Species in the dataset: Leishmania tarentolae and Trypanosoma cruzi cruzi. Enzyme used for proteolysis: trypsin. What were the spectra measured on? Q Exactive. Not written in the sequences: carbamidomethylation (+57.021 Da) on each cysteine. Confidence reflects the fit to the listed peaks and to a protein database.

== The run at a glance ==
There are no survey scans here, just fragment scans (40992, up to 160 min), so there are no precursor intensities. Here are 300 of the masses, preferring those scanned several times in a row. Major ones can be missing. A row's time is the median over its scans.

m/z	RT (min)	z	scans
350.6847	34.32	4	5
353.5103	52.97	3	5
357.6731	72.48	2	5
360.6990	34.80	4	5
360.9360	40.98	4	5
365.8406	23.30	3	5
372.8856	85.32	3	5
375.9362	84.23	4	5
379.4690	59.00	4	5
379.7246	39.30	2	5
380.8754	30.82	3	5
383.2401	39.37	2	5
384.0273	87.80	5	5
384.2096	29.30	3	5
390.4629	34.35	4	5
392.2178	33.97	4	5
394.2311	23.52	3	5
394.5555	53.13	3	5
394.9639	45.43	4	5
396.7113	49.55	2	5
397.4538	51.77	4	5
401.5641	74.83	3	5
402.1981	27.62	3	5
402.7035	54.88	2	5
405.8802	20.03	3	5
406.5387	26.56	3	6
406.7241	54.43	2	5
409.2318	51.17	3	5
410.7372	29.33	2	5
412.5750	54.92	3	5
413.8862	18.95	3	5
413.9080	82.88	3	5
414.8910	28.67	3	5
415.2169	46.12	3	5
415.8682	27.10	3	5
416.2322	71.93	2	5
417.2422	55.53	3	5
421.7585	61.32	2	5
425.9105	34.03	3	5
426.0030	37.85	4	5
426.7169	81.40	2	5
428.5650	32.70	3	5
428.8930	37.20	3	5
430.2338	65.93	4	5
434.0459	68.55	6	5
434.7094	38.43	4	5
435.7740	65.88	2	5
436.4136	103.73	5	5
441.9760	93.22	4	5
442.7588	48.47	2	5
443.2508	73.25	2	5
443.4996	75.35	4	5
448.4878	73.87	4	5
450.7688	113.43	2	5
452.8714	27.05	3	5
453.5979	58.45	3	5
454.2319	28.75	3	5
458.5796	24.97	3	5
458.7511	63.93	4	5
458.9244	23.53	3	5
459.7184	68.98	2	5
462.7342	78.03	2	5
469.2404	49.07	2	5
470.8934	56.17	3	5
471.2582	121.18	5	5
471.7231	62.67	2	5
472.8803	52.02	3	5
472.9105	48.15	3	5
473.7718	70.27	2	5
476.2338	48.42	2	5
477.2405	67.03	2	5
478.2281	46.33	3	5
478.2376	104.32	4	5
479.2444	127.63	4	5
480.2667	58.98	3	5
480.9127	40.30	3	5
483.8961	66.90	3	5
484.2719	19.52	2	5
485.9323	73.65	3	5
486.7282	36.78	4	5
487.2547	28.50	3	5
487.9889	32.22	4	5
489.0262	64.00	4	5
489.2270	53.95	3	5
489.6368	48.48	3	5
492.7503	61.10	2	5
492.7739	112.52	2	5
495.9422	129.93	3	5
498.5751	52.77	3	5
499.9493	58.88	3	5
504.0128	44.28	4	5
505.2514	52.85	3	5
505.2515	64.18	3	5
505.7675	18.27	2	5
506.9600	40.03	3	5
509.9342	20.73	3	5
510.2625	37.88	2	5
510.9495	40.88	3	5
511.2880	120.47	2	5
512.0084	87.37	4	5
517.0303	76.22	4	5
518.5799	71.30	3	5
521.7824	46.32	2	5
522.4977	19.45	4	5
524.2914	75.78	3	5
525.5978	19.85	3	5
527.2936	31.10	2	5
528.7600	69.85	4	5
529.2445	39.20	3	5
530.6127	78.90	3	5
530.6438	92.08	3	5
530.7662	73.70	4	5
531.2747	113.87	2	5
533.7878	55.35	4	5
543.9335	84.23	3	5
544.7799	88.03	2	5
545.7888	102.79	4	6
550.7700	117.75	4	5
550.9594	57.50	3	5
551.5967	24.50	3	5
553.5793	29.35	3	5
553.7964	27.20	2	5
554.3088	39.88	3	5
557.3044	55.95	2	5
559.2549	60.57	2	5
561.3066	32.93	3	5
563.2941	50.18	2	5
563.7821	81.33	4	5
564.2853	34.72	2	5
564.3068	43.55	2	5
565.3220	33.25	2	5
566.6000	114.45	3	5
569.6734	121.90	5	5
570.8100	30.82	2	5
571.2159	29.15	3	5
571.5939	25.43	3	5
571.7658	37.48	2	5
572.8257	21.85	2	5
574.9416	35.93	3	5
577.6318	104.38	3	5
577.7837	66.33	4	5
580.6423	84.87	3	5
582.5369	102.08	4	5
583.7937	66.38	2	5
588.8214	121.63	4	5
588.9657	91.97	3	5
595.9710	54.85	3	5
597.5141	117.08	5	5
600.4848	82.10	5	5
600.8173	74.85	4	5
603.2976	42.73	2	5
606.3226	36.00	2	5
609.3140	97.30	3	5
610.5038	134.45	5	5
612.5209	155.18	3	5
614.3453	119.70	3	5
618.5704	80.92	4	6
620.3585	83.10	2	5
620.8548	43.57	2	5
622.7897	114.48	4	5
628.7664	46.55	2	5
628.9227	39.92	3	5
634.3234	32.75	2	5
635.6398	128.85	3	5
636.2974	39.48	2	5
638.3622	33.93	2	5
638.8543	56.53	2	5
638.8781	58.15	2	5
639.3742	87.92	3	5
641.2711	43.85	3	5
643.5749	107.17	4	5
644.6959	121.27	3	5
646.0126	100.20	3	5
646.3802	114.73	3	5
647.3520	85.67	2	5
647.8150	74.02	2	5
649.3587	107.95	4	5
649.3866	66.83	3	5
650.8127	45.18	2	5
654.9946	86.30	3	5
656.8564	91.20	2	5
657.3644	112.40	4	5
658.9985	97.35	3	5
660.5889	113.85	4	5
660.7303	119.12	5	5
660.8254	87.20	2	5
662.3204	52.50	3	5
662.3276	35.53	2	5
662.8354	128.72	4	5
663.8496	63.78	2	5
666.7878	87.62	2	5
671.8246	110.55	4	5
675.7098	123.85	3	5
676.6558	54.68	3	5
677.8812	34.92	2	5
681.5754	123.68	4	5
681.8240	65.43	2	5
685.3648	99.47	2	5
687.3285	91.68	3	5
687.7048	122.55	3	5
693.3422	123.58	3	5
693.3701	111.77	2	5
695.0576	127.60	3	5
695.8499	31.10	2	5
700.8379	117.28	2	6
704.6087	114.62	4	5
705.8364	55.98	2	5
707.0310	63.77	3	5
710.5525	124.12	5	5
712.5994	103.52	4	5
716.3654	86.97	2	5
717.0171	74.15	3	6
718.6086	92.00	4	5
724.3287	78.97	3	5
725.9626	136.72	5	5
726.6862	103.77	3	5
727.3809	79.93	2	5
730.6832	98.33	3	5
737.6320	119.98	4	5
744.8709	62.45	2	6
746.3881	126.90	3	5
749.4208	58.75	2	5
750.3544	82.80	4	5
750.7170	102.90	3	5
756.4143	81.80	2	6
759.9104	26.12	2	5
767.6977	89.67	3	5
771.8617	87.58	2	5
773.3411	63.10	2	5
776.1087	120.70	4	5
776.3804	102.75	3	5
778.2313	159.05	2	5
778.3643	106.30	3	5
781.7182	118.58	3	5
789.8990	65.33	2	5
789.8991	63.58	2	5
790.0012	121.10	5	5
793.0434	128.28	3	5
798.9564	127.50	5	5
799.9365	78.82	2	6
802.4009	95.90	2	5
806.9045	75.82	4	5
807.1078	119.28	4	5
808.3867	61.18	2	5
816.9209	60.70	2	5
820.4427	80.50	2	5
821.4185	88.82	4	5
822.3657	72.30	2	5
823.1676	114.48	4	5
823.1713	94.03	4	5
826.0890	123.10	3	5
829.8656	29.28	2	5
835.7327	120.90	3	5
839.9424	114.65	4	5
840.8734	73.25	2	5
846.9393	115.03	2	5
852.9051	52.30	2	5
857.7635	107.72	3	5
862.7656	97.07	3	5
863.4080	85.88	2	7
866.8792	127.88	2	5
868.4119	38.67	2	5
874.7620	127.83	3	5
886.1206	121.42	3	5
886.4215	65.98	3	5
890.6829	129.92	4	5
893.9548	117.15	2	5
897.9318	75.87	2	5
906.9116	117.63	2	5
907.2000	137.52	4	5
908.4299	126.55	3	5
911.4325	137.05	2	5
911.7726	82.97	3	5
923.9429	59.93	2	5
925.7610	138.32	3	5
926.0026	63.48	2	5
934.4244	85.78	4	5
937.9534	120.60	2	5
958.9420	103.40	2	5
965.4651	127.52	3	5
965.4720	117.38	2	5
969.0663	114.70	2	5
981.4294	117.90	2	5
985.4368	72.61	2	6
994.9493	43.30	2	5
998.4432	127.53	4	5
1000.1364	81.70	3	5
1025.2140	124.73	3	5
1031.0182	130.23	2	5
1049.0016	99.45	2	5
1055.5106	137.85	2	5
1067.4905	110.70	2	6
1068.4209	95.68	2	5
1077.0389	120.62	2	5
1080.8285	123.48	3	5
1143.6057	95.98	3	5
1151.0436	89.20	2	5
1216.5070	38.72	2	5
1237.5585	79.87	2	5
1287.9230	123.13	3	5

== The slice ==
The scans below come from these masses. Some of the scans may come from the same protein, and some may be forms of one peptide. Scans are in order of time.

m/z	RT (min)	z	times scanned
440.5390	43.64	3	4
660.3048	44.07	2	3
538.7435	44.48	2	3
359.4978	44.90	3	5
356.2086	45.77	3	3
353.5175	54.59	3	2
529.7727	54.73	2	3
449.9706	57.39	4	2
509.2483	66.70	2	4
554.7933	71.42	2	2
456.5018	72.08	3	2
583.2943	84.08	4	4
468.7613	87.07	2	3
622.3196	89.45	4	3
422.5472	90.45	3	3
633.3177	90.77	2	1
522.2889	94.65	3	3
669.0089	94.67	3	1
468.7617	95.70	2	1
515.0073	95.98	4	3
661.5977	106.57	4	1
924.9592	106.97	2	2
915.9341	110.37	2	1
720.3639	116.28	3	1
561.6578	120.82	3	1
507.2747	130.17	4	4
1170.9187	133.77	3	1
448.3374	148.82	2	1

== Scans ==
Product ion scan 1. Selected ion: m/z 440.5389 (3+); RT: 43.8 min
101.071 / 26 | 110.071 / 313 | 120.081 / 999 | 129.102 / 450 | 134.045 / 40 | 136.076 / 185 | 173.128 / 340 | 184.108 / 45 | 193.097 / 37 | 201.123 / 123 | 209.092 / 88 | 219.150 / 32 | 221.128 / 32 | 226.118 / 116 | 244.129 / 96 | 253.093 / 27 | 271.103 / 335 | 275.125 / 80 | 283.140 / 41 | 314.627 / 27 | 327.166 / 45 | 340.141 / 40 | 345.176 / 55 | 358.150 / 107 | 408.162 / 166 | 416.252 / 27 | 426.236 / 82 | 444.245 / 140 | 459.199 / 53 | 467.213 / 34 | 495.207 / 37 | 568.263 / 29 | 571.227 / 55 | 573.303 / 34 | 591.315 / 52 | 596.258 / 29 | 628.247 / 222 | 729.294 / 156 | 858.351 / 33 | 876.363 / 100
Peptide call: DKTVFTGYHHD
How sure: 95%
Peak assignments:
Imm-H 110.071
Imm-F 120.081
y1 134.045
Imm-Y 136.076
int TV-CO 173.128
int TV 201.123
b2-H2O 226.118
b2 244.129
y2-H2O 253.093
y2 271.103
int HH 275.125
y5 2+ 314.627
b3-H2O 327.166
b3 345.176
int GYH 358.150
y3 408.162
a4 416.252
b4-H2O 426.236
b4 444.245
int TGYH 459.199
int GYHH 495.207
y4 571.227
b5-H2O 573.303
b5 591.315
y5 628.247
y6 729.294
y7-H2O 858.351
y7 876.363

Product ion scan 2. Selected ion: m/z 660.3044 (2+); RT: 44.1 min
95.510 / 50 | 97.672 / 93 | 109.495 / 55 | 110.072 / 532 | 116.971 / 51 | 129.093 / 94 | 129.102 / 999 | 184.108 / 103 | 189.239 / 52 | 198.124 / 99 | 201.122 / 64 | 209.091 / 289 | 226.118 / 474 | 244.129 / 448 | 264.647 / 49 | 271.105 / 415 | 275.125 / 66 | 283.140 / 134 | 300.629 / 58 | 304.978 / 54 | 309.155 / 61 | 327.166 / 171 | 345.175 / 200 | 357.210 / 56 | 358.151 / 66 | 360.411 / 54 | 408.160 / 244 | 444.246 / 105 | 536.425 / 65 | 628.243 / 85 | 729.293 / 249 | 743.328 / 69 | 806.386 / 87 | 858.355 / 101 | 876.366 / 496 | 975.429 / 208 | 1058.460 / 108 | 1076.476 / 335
Same neutral mass as scan 1, in a different charge state and at about the same time. The peaks in common include that scan's b2, b3, b4, y2, y3, y5, y6 and y7.
Peptide call: DKTVFTGYHHD
How sure: 99%
Peak assignments:
Imm-H 110.072
int TV 201.122
b2-H2O 226.118
b2 244.129
y2 271.105
int HH 275.125
b3-H2O 327.166
b3 345.175
int GYH 358.151
y3 408.160
b4 444.246
y5 628.243
y6 729.293
y7-H2O 858.355
y7 876.366
y8 975.429
y9-H2O 1058.460
y9 1076.476

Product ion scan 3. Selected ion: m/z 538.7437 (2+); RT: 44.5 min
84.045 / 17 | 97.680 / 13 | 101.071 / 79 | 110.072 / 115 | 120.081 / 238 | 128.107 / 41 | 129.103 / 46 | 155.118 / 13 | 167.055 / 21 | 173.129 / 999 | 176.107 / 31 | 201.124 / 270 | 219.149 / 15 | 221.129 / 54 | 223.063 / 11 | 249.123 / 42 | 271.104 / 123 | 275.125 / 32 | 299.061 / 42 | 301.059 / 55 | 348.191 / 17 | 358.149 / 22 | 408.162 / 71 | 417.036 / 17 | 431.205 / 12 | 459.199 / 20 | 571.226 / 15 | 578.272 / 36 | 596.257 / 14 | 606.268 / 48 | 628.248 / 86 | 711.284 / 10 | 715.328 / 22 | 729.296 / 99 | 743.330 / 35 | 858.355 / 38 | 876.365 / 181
Relative to scan 2, the neutral mass is about 243.12 Da lighter. Recurring here: scan 2's y2, y3, y5, y6 and y7. Moved by the same mass: that scan's b4 to 201.124 (b2 here).
Peptide call: TVFTGYHHD
How sure: 99%
Peak assignments:
Imm-H 110.072
Imm-F 120.081
a2 173.129
b2 201.124
int FT-CO 221.129
int FT 249.123
y2 271.104
int HH 275.125
b3 348.191
int GYH 358.149
y3 408.162
int TGYH 459.199
y4 571.226
y5 628.248
y6-H2O 711.284
y6 729.296
y7-H2O 858.355
y7 876.365

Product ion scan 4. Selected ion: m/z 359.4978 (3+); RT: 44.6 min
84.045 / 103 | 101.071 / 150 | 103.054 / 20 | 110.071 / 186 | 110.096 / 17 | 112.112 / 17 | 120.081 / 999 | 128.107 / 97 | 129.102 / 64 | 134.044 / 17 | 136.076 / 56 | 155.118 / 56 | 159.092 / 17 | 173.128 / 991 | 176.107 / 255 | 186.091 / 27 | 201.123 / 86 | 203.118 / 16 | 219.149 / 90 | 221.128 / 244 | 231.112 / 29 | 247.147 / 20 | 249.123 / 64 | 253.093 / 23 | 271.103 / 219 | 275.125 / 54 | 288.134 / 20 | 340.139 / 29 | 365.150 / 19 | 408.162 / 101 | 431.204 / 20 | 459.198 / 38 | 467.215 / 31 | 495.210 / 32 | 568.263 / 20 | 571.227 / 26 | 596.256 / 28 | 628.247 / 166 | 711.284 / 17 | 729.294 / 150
Same neutral mass as scan 3, at another charge and at about the same time. Shared peaks include that scan's b2, y2, y3, y4, y5 and y6.
Peptide call: TVFTGYHHD
How sure: 99%
Peak assignments:
Imm-H 110.071
Imm-F 120.081
y1 134.044
Imm-Y 136.076
a2 173.128
b2 201.123
int FT-CO 221.128
int FT-H2O 231.112
int FT 249.123
y2-H2O 253.093
y2 271.103
int HH 275.125
y6 2+ 365.150
y3 408.162
int TGYH 459.198
int GYHH 495.210
y4 571.227
y5 628.247
y6-H2O 711.284
y6 729.294

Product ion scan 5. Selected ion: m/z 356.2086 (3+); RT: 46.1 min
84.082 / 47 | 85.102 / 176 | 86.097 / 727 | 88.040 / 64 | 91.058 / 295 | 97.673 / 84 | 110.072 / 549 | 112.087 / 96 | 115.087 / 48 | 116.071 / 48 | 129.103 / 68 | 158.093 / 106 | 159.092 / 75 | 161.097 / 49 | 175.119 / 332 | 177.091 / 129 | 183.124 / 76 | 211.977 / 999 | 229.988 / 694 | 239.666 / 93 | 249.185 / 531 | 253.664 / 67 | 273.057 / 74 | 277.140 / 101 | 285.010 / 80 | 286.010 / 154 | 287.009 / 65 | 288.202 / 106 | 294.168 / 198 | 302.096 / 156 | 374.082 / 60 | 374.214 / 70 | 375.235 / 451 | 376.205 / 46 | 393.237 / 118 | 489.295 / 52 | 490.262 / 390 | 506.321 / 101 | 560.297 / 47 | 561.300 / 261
Peptide call: HRVLADSLR
How sure: 99%
Peak assignments:
Imm-L/I 86.097
Imm-D 88.040
Imm-H 110.072
Imm-R-NH3 112.087
y1-NH3 158.093
y1 175.119
b4 2+ 253.664
b2-NH3 277.140
y2 288.202
b2 294.168
y3 375.235
b3-NH3 376.205
b3 393.237
b4-NH3 489.295
y4 490.262
b4 506.321
y5 561.300

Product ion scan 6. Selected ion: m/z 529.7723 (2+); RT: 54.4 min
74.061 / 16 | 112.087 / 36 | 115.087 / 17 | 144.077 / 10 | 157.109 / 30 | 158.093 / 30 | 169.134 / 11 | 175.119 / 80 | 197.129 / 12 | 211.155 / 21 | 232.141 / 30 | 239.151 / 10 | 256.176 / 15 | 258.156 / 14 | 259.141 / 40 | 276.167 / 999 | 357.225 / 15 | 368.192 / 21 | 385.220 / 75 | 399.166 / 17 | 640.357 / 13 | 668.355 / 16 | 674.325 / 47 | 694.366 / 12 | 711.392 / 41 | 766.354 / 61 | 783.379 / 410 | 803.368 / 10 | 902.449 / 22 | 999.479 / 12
Peptide call: RVEPWDTR
How sure: 99%
Peak assignments:
Imm-T 74.061
Imm-R-NH3 112.087
y1-H2O 157.109
y1-NH3 158.093
y1 175.119
b2-NH3 239.151
b2 256.176
y2-H2O 258.156
y2-NH3 259.141
y2 276.167
a3 357.225
b3-NH3 368.192
b3 385.220
int PWD 399.166
a5 640.357
b5 668.355
y5 674.325
b6-NH3 766.354
b6 783.379
y6 803.368

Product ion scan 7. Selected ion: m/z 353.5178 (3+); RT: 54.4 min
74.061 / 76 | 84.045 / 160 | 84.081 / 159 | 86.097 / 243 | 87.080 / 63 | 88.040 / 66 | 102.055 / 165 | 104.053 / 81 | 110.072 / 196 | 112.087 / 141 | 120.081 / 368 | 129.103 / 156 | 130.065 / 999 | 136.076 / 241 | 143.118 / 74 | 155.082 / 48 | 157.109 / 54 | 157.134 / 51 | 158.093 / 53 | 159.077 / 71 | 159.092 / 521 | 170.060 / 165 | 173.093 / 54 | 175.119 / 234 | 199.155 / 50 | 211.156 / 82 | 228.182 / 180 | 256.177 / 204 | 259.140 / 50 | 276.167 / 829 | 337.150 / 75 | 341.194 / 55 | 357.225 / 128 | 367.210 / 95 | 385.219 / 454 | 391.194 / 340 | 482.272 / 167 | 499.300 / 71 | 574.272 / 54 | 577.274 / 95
Same neutral mass as scan 6, in a different charge state and at about the same time. The peaks in common include scan 6's b2, b3, y1 and y2.
Peptide call: RVEPWDTR
How sure: 99%
Peak assignments:
Imm-T 74.061
Imm-E-H2O 84.045
Imm-D 88.040
Imm-E 102.055
Imm-R-NH3 112.087
b2-NH3 2+ 120.081
y1-H2O 157.109
y1-NH3 158.093
Imm-W 159.092
y1 175.119
a2 228.182
b2 256.177
y2-NH3 259.140
y2 276.167
a3 357.225
b3-H2O 367.210
b3 385.219
y3 391.194
b4 482.272
y4 577.274

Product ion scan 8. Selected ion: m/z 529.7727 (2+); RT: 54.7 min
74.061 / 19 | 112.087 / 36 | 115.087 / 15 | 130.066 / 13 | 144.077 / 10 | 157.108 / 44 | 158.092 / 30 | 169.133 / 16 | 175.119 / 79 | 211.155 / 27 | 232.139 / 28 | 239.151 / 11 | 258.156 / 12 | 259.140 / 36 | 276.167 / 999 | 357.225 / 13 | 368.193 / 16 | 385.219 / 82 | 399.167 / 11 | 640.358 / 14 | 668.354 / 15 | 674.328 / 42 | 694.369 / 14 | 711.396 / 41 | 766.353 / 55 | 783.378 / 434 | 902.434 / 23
The same neutral mass as scan 7, at another charge and at about the same time. The peaks in common include scan 7's b3, y1 and y2.
Peptide call: RVEPWDTR
How sure: 99%
Peak assignments:
Imm-T 74.061
Imm-R-NH3 112.087
y1-H2O 157.108
y1-NH3 158.092
y1 175.119
b2-NH3 239.151
y2-H2O 258.156
y2-NH3 259.140
y2 276.167
a3 357.225
b3-NH3 368.193
b3 385.219
int PWD 399.167
a5 640.358
b5 668.354
y5 674.328
b6-NH3 766.353
b6 783.378
y7 902.434

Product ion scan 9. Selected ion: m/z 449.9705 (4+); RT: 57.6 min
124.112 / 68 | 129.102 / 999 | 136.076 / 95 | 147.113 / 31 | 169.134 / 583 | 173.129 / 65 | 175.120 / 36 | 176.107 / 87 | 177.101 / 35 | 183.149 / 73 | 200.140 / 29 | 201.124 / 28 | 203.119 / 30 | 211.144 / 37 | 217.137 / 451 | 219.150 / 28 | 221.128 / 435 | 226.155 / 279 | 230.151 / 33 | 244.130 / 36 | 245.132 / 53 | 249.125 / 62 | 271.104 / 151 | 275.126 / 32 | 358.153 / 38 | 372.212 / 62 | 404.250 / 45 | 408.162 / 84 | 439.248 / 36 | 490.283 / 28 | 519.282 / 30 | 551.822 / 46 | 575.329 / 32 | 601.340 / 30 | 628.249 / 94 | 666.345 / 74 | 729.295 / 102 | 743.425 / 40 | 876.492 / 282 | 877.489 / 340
Relative to scan 1, the neutral mass is about 477.26 Da heavier. Recurring here: that scan's y2, y3, y5 and y6.
Peptide call: TFTKDKTVFTGYHHD
How sure: 90%
Peak assignments:
Imm-Y 136.076
a2 221.128
b2 249.125
y2 271.104
int GYH 358.153
y3 408.162
y5 628.249
y6 729.295

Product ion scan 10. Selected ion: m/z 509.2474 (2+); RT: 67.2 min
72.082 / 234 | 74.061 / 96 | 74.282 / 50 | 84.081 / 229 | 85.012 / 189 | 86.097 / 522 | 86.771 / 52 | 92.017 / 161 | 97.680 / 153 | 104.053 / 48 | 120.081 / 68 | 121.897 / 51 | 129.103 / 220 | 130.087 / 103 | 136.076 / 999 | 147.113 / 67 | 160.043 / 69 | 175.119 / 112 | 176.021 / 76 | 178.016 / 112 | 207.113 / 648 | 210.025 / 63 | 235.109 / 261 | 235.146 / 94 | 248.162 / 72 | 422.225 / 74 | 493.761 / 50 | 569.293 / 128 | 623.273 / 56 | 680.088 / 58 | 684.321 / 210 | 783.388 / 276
Peptide call: AYVDFSSTK
How sure: 99%
Peak assignments:
Imm-V 72.082
Imm-T 74.061
Imm-K-NH3 84.081
Imm-F 120.081
y1-H2O 129.103
y1-NH3 130.087
Imm-Y 136.076
y1 147.113
a2 207.113
b2 235.109
y2 248.162
y4 422.225
y5 569.293
y6 684.321
y7 783.388

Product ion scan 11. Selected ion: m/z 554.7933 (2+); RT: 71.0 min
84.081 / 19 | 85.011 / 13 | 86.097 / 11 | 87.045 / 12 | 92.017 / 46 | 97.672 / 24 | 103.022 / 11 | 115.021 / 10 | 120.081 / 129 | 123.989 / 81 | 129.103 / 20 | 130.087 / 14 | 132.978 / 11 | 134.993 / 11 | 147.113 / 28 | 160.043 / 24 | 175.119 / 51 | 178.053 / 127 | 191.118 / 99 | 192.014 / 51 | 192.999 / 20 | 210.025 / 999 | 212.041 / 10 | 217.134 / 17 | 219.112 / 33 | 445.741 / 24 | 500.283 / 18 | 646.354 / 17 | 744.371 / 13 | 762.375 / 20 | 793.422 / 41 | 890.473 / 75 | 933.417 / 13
Peptide call: FAPFDRVEK
How sure: 99%
Peak assignments:
Imm-K-NH3 84.081
Imm-F 120.081
y1-H2O 129.103
y1-NH3 130.087
y1 147.113
a2 191.118
b2 219.112
y7 2+ 445.741
y5 646.354
int PFDRVE 744.371
y6 793.422
y7 890.473

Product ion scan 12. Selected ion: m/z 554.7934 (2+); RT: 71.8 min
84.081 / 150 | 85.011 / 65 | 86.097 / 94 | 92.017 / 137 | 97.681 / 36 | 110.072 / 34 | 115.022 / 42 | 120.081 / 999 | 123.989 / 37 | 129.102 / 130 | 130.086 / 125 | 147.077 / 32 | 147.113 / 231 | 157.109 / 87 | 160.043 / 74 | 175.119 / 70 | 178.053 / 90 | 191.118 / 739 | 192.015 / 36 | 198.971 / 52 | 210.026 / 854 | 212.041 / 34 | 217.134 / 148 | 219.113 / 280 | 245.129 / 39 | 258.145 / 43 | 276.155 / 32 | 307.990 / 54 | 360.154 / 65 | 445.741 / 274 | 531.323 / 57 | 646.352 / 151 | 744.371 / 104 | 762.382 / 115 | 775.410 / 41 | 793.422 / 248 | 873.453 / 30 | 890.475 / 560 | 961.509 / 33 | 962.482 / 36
Same precursor as scan 11. Recurring here: that scan's b2, y1, y5, y6, y7 and y7 2+.
Peptide call: FAPFDRVEK
How sure: 99%
Peak assignments:
Imm-K-NH3 84.081
Imm-F 120.081
y1-H2O 129.102
y1-NH3 130.086
y1 147.113
a2 191.118
int PF-CO 217.134
b2 219.113
int PF 245.129
y2-H2O 258.145
y2 276.155
int PFD 360.154
y7 2+ 445.741
y4 531.323
y5 646.352
int PFDRVE 744.371
y6-H2O 775.410
y6 793.422
y7-NH3 873.453
y7 890.475
y8 961.509
b8 962.482

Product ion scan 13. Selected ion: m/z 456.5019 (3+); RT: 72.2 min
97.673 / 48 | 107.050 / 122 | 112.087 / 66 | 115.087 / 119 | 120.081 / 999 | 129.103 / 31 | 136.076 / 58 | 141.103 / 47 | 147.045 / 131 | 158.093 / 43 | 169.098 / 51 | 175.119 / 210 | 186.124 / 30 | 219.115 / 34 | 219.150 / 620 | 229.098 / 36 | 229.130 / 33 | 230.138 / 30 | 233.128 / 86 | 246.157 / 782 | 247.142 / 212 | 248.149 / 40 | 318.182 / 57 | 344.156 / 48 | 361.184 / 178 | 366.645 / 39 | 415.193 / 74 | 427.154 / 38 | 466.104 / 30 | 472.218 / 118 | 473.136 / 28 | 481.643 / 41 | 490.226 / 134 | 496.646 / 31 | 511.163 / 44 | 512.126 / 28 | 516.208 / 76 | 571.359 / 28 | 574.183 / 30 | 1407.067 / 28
Peptide call: no reliable match

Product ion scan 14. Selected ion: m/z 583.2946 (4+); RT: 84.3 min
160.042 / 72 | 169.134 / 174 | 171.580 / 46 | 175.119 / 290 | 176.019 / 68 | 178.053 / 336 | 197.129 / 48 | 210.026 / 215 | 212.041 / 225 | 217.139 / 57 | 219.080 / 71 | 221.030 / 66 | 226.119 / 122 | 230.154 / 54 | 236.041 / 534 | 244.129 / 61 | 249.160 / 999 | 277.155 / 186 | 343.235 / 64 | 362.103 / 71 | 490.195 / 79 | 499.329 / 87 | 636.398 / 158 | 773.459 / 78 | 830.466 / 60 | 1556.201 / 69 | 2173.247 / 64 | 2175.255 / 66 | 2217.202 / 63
Peptide call: YLMDDKLQLCNYHHRPVK
How sure: 90%
Peak assignments:
a2 249.160
b2 277.155
y3 343.235
int MDD 362.103
int MDDK 490.195
y4 499.329
y5 636.398
y6 773.459

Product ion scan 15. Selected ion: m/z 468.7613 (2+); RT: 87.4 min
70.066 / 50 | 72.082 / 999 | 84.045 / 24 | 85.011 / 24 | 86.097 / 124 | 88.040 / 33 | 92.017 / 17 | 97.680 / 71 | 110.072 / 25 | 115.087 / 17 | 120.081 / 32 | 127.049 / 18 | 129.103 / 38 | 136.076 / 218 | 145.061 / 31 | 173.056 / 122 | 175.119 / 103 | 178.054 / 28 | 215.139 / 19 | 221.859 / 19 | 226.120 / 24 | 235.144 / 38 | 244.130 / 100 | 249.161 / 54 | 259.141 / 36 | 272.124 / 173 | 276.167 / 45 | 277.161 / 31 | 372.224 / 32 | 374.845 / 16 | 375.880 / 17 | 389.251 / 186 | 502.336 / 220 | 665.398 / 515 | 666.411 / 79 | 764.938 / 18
Peptide call: DGVYILTR
How sure: 99%
Peak assignments:
Imm-V 72.082
Imm-L/I 86.097
a1 88.040
Imm-Y 136.076
a2 145.061
b2 173.056
y1 175.119
int LT 215.139
a3 244.130
y2-NH3 259.141
b3 272.124
y2 276.167
y3-NH3 372.224
y3 389.251
y4 502.336
y5 665.398

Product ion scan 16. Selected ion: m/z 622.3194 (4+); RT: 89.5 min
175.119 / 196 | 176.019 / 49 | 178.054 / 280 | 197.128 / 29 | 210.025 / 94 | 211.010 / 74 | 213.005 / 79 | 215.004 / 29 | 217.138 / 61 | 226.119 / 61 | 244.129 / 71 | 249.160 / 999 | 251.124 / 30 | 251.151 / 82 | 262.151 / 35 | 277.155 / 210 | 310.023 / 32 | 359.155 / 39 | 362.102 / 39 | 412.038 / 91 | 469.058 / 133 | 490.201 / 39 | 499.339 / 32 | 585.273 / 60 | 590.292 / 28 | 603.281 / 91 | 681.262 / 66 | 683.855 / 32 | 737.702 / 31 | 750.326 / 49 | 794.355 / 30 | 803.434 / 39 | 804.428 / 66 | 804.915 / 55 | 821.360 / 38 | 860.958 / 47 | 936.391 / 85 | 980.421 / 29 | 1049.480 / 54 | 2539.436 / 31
Peptide call: YLMDDKLQLCNYHHRPVKR
How sure: 90%
Peak assignments:
y1 175.119
int PV 197.128
int DK 244.129
a2 249.160
b2 277.155
int DDK 359.155
int MDD 362.102
int MDDK 490.201
y4 499.339
y10 2+ 683.855
y12 2+ 804.428
y13 2+ 860.958

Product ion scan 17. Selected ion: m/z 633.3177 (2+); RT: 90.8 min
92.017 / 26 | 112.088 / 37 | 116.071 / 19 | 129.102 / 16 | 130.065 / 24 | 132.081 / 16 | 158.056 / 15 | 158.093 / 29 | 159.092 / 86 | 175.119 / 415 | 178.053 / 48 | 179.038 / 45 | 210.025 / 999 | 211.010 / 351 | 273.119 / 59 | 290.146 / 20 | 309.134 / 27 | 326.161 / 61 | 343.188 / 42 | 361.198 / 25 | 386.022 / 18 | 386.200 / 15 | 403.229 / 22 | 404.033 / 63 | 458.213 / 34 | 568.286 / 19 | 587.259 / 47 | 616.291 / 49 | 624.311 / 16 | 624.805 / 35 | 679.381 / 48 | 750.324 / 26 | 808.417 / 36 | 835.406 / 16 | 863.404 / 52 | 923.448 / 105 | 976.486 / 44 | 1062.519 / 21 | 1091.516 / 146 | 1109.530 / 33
Peptide call: WRDEYLLDR
How sure: 99%
Peak assignments:
Imm-R-NH3 112.088
y1-NH3 158.093
Imm-W 159.092
y1 175.119
y2-NH3 273.119
y2 290.146
b2-NH3 326.161
b2 343.188
y3-NH3 386.200
y3 403.229
b3 458.213
b4 587.259
prec-H2O 2+ 624.311
prec-NH3 2+ 624.805
y5 679.381
b5 750.324
y6 808.417
a6 835.406
b6 863.404
y7 923.448
b7 976.486
y8-NH3 1062.519
b8 1091.516

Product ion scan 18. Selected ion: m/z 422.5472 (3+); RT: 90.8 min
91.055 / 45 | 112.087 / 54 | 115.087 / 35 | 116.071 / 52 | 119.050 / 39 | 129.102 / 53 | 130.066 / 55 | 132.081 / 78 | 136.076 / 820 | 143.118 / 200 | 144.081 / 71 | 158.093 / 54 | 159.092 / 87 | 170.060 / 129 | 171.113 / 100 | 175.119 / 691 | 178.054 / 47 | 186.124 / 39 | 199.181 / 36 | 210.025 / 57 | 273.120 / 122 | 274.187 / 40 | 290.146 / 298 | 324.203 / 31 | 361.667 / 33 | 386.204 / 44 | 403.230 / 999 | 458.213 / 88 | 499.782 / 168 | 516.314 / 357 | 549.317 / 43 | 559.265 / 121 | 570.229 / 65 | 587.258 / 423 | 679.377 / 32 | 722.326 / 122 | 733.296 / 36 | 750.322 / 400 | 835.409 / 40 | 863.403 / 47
Same neutral mass as scan 17, at another charge and at about the same time. Shared peaks include that scan's b3, b4, b5, b6, y1, y2, y3 and y5.
Peptide call: WRDEYLLDR
How sure: 99%
Peak assignments:
Imm-R-NH3 112.087
Imm-Y 136.076
y1-NH3 158.093
Imm-W 159.092
y1 175.119
y2-NH3 273.120
y2 290.146
y3-NH3 386.204
y3 403.230
b3 458.213
y4 516.314
a4 559.265
b4-NH3 570.229
b4 587.258
y5 679.377
a5 722.326
b5-NH3 733.296
b5 750.322
a6 835.409
b6 863.403

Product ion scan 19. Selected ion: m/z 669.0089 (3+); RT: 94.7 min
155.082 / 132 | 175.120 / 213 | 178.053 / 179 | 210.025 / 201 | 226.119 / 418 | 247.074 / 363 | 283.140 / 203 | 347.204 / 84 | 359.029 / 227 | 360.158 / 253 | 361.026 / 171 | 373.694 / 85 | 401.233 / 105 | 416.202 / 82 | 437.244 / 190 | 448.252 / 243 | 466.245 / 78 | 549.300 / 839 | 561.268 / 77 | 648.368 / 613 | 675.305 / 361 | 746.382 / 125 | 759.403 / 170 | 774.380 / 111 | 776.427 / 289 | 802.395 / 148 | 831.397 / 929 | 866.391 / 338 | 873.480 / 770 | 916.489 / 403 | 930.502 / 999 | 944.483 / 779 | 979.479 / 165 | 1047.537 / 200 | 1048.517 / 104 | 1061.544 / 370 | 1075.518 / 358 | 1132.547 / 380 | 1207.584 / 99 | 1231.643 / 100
Peptide call: RMLCNVGLMGPQVTTTAR
How sure: 99%
Peak assignments:
int GP 155.082
y1 175.120
int PQ 226.119
int GPQ 283.140
y3 347.204
b3 401.233
b7 2+ 416.202
y8 2+ 437.244
y4 448.252
y5 549.300
b4 561.268
y6 648.368
b5 675.305
a6 746.382
y7-NH3 759.403
b6 774.380
y7 776.427
b7 831.397
y8 873.480
a8 916.489
y9 930.502
b8 944.483
y10 1061.544
b9 1075.518
b10 1132.547
y12 1231.643

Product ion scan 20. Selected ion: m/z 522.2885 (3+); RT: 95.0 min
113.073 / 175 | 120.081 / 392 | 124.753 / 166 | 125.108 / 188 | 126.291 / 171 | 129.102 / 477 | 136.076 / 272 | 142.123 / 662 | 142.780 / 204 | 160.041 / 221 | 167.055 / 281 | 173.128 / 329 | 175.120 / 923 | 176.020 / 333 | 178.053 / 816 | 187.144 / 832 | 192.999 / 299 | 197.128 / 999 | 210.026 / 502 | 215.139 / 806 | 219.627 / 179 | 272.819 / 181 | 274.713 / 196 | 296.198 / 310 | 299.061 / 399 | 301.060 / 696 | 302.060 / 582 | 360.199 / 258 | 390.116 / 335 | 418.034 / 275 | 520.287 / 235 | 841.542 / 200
Peptide call: none found

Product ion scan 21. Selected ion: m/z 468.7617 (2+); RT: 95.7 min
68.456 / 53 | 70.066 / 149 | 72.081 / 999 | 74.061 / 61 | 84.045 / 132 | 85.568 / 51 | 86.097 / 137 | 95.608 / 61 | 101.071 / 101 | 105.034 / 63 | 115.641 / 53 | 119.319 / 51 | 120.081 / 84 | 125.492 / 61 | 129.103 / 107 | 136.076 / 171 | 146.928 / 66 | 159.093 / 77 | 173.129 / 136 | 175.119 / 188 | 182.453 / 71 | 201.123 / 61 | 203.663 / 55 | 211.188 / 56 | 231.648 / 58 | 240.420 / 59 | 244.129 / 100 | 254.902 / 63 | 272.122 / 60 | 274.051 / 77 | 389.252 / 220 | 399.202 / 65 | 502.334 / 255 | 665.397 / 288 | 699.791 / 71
The same precursor as scan 15, but 8 min later. Shared peaks include that scan's b3, y1, y3, y4 and y5.
Peptide call: DGVYILTR
How sure: 98%
Peak assignments:
Imm-V 72.081
Imm-T 74.061
Imm-L/I 86.097
Imm-Y 136.076
y1 175.119
a3 244.129
b3 272.122
y3 389.252
y4 502.334
y5 665.397

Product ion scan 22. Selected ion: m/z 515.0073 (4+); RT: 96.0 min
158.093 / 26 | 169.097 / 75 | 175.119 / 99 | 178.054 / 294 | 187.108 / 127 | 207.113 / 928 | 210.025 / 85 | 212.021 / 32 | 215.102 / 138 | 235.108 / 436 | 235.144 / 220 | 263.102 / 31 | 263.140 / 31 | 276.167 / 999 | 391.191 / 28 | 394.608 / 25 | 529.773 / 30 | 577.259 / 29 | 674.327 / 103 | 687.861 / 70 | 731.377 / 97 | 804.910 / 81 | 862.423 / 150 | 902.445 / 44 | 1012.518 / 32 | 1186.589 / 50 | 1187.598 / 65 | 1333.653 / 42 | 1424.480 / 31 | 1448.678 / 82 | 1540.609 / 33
Compared with scan 7, this peptide measures about 998.47 Da heavier. Shared peaks include that scan's y1, y2 and y3.
Peptide call: AYVDFSSTKRVEPWDTR
How sure: 99%
Peak assignments:
y1-NH3 158.093
y1 175.119
int VD-CO 187.108
a2 207.113
int VD 215.102
b2 235.108
int YV-CO 235.144
int DF 263.102
int YV 263.140
y2 276.167
y3 391.191
y8 2+ 529.773
y5 674.327
y11 2+ 687.861
y12 2+ 731.377
y13 2+ 804.910
y14 2+ 862.423
y7 902.445

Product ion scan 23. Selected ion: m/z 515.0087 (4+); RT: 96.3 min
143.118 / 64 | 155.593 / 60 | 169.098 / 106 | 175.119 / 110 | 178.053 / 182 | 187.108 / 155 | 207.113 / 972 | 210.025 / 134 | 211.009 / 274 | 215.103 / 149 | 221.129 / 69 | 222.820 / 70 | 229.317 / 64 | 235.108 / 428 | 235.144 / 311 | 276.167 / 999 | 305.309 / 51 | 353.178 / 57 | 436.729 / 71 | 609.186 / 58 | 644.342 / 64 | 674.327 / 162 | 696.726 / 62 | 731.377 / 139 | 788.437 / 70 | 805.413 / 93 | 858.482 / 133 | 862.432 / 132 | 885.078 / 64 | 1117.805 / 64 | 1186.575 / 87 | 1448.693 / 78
The same precursor as scan 22 and at about the same time. Shared peaks include scan 22's b2, y1, y2, y5, y12 2+ and y14 2+.
Peptide call: AYVDFSSTKRVEPWDTR
How sure: 90%
Peak assignments:
y1 175.119
int VD-CO 187.108
a2 207.113
int VD 215.103
b2 235.108
y2 276.167
y10 2+ 644.342
y5 674.327
y12 2+ 731.377
y14 2+ 862.432

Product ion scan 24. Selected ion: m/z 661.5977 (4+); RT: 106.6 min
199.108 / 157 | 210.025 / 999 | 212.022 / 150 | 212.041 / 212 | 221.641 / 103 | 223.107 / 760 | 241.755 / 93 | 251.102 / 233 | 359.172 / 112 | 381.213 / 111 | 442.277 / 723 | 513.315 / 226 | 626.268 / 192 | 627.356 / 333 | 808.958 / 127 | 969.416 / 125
Peptide call: no reliable match

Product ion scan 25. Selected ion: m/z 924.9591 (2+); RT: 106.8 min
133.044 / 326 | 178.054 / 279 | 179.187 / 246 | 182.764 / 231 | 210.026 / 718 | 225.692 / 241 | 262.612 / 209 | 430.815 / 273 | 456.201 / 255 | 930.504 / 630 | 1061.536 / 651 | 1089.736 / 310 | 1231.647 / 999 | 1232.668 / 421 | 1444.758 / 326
Against scan 19, the neutral mass is about 156.10 Da lighter. The peaks in common include that scan's y9, y10 and y12.
Peptide call: MLCNVGLMGPQVTTTAR
How sure: 90%
Peak assignments:
Imm-C(cam) 133.044
y9 930.504
y10 1061.536
y12 1231.647
y14 1444.758

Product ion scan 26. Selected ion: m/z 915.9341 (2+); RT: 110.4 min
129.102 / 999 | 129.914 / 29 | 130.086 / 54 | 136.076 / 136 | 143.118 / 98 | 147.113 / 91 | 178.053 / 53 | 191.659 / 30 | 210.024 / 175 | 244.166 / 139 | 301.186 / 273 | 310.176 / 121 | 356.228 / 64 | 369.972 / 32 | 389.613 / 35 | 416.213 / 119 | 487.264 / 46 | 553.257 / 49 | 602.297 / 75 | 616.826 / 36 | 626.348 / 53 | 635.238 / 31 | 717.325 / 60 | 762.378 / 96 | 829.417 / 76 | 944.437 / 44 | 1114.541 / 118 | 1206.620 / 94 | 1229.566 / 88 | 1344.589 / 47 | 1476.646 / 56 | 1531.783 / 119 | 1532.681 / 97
Peptide call: GLKGMDNGIDLYNEYK as its M+1 isotope
How sure: 90%
Peak assignments:
y1-H2O 129.102
y1-NH3 130.086
Imm-Y 136.076
a2 143.118
y1 147.113
y2 310.176
b4 356.228
b5 487.264
y4 553.257
b6 602.297
y6 829.417
y7 944.437
b11 1114.541

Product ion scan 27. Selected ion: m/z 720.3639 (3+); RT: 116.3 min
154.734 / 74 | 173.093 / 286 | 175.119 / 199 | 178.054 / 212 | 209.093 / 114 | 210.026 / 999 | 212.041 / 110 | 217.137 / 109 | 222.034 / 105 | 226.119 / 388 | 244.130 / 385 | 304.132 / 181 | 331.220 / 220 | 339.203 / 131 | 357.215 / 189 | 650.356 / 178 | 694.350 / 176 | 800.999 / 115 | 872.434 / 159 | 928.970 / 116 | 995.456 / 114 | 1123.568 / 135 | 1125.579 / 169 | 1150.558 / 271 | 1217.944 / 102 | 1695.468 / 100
Peptide call: no reliable match

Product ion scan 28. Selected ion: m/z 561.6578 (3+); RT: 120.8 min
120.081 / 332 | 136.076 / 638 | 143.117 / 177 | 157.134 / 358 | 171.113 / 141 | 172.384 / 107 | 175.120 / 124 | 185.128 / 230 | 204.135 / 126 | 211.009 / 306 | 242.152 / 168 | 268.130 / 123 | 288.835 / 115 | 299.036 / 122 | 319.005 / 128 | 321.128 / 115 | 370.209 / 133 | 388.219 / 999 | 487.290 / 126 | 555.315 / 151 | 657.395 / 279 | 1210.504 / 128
Peptide call: unassigned

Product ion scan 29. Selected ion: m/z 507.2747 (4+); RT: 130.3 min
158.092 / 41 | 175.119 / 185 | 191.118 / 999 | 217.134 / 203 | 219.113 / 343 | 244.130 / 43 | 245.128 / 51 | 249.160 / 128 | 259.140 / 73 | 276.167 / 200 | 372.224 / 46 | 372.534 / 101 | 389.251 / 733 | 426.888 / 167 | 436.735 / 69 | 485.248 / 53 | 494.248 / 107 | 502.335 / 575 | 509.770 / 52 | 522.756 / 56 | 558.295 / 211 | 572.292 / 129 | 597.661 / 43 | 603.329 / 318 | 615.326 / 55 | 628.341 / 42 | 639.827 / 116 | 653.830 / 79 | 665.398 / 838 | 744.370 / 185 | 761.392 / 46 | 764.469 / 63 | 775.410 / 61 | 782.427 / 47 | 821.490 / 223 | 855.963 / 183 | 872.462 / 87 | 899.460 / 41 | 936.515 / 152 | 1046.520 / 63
Relative to scan 21, this peptide measures about 1089.56 Da heavier. Shared peaks include scan 21's y1, y3, y4 and y5.
Peptide call: FAPFDRVEKDGVYILTR
How sure: 99%
Peak assignments:
y1-NH3 158.092
y1 175.119
a2 191.118
int PF-CO 217.134
b2 219.113
int KD 244.130
int PF 245.128
y2-NH3 259.140
y2 276.167
y3-NH3 372.224
y3 389.251
y4 502.335
y15 3+ 603.329
int PFDRV 615.326
y5 665.398
int PFDRVE 744.370
y6 764.469
y13 2+ 782.427
y7 821.490
y14 2+ 855.963
y8 936.515

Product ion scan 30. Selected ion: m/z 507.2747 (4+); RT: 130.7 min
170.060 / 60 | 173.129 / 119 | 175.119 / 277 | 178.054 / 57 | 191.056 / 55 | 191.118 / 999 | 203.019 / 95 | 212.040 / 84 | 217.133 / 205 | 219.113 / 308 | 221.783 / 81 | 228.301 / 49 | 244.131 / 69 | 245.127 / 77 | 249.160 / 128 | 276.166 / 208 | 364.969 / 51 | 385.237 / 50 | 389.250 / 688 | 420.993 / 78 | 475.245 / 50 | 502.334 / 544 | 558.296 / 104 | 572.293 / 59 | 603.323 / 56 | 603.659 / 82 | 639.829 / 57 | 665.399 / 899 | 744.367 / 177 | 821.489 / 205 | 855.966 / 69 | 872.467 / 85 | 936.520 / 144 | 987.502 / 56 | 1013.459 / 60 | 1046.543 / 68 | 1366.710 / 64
Same precursor as scan 29 and at about the same time. Recurring here: that scan's y2, y3, y4, y5, y7, y8, y14 2+ and y15 3+.
Peptide call: FAPFDRVEKDGVYILTR
How sure: 99%
Peak assignments:
y1 175.119
a2 191.118
int PF-CO 217.133
b2 219.113
int KD 244.131
int PF 245.127
y2 276.166
y3 389.250
y4 502.334
y15 3+ 603.323
y15 3+ 13C 603.659
y5 665.399
int PFDRVE 744.367
y7 821.489
y14 2+ 855.966
y8 936.520

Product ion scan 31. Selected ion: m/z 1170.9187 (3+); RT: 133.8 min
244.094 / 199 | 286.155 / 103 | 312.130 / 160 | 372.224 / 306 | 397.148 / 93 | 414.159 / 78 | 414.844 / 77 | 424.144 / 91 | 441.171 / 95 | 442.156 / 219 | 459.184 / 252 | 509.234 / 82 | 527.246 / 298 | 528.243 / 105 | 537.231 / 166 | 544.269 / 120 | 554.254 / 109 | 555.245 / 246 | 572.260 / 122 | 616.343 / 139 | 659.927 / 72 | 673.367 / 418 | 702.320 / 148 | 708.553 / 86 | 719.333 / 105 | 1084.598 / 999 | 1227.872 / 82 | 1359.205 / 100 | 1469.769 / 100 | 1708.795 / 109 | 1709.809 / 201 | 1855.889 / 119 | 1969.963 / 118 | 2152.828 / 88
Peptide call: no reliable match

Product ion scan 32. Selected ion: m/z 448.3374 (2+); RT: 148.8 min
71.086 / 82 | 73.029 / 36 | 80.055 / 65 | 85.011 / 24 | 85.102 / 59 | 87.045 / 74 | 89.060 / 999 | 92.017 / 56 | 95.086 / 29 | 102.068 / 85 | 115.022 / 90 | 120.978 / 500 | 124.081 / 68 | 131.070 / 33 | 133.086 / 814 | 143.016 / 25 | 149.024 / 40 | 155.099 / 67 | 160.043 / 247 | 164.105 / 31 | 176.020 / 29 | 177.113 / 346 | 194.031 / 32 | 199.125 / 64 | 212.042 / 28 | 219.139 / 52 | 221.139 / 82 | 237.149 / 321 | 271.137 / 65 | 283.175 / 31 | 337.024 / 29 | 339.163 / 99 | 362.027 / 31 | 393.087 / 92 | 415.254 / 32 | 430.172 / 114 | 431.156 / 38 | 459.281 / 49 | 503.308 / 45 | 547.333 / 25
Peptide call: no confident match

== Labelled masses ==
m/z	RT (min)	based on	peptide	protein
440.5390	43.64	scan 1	DKTVFTGYHHD	Uncharacterized protein (A0A640KL84)
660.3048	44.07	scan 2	DKTVFTGYHHD	Uncharacterized protein (A0A640KL84)
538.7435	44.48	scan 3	TVFTGYHHD	Uncharacterized protein (A0A640KL84)
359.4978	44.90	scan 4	TVFTGYHHD	Uncharacterized protein (A0A640KL84)
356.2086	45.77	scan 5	HRVLADSLR	Uncharacterized protein (A0A640KL84)
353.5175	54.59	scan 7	RVEPWDTR	Uncharacterized protein (A0A640KL84)
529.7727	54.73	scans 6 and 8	RVEPWDTR	Uncharacterized protein (A0A640KL84)
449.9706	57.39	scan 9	TFTKDKTVFTGYHHD	Uncharacterized protein (A0A640KL84)
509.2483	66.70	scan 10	AYVDFSSTK	Uncharacterized protein (A0A640KL84)
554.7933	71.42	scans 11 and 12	FAPFDRVEK	Uncharacterized protein (A0A640KL84)
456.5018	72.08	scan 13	unassigned	-
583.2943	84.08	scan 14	YLMDDKLQLCNYHHRPVK	Uncharacterized protein (A0A640KL84)
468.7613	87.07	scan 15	DGVYILTR	Uncharacterized protein (A0A640KL84)
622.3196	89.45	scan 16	YLMDDKLQLCNYHHRPVKR	Uncharacterized protein (A0A640KL84)
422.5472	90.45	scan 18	WRDEYLLDR	Uncharacterized protein (A0A640KL84)
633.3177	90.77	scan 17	WRDEYLLDR	Uncharacterized protein (A0A640KL84)
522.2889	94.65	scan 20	unassigned	-
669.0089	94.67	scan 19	RMLCNVGLMGPQVTTTAR	Uncharacterized protein (A0A640KL84)
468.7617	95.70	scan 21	DGVYILTR	Uncharacterized protein (A0A640KL84)
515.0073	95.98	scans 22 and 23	AYVDFSSTKRVEPWDTR	Uncharacterized protein (A0A640KL84)
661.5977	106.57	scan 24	unassigned	-
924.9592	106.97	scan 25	MLCNVGLMGPQVTTTAR	Uncharacterized protein (A0A640KL84)
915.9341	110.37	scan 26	GLKGMDNGIDLYNEYK as its M+1 isotope	Uncharacterized protein (A0A640KW77)
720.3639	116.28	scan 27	unassigned	-
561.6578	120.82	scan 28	unassigned	-
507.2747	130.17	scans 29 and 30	FAPFDRVEKDGVYILTR	Uncharacterized protein (A0A640KL84)
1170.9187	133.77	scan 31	unassigned	-
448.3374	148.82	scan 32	unassigned	-

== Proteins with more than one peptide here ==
- Scans 1, 2, 3, 4, 5, 6, 7, 8, 9, 10, 11, 12, 14, 15, 16, 17, 18, 19, 21, 22, 23, 25, 29 and 30: 15 peptides of Uncharacterized protein (LtaPh_2830000, A0A640KL84). These scans cover residues 49-136 and 155-169 of its 169 residues.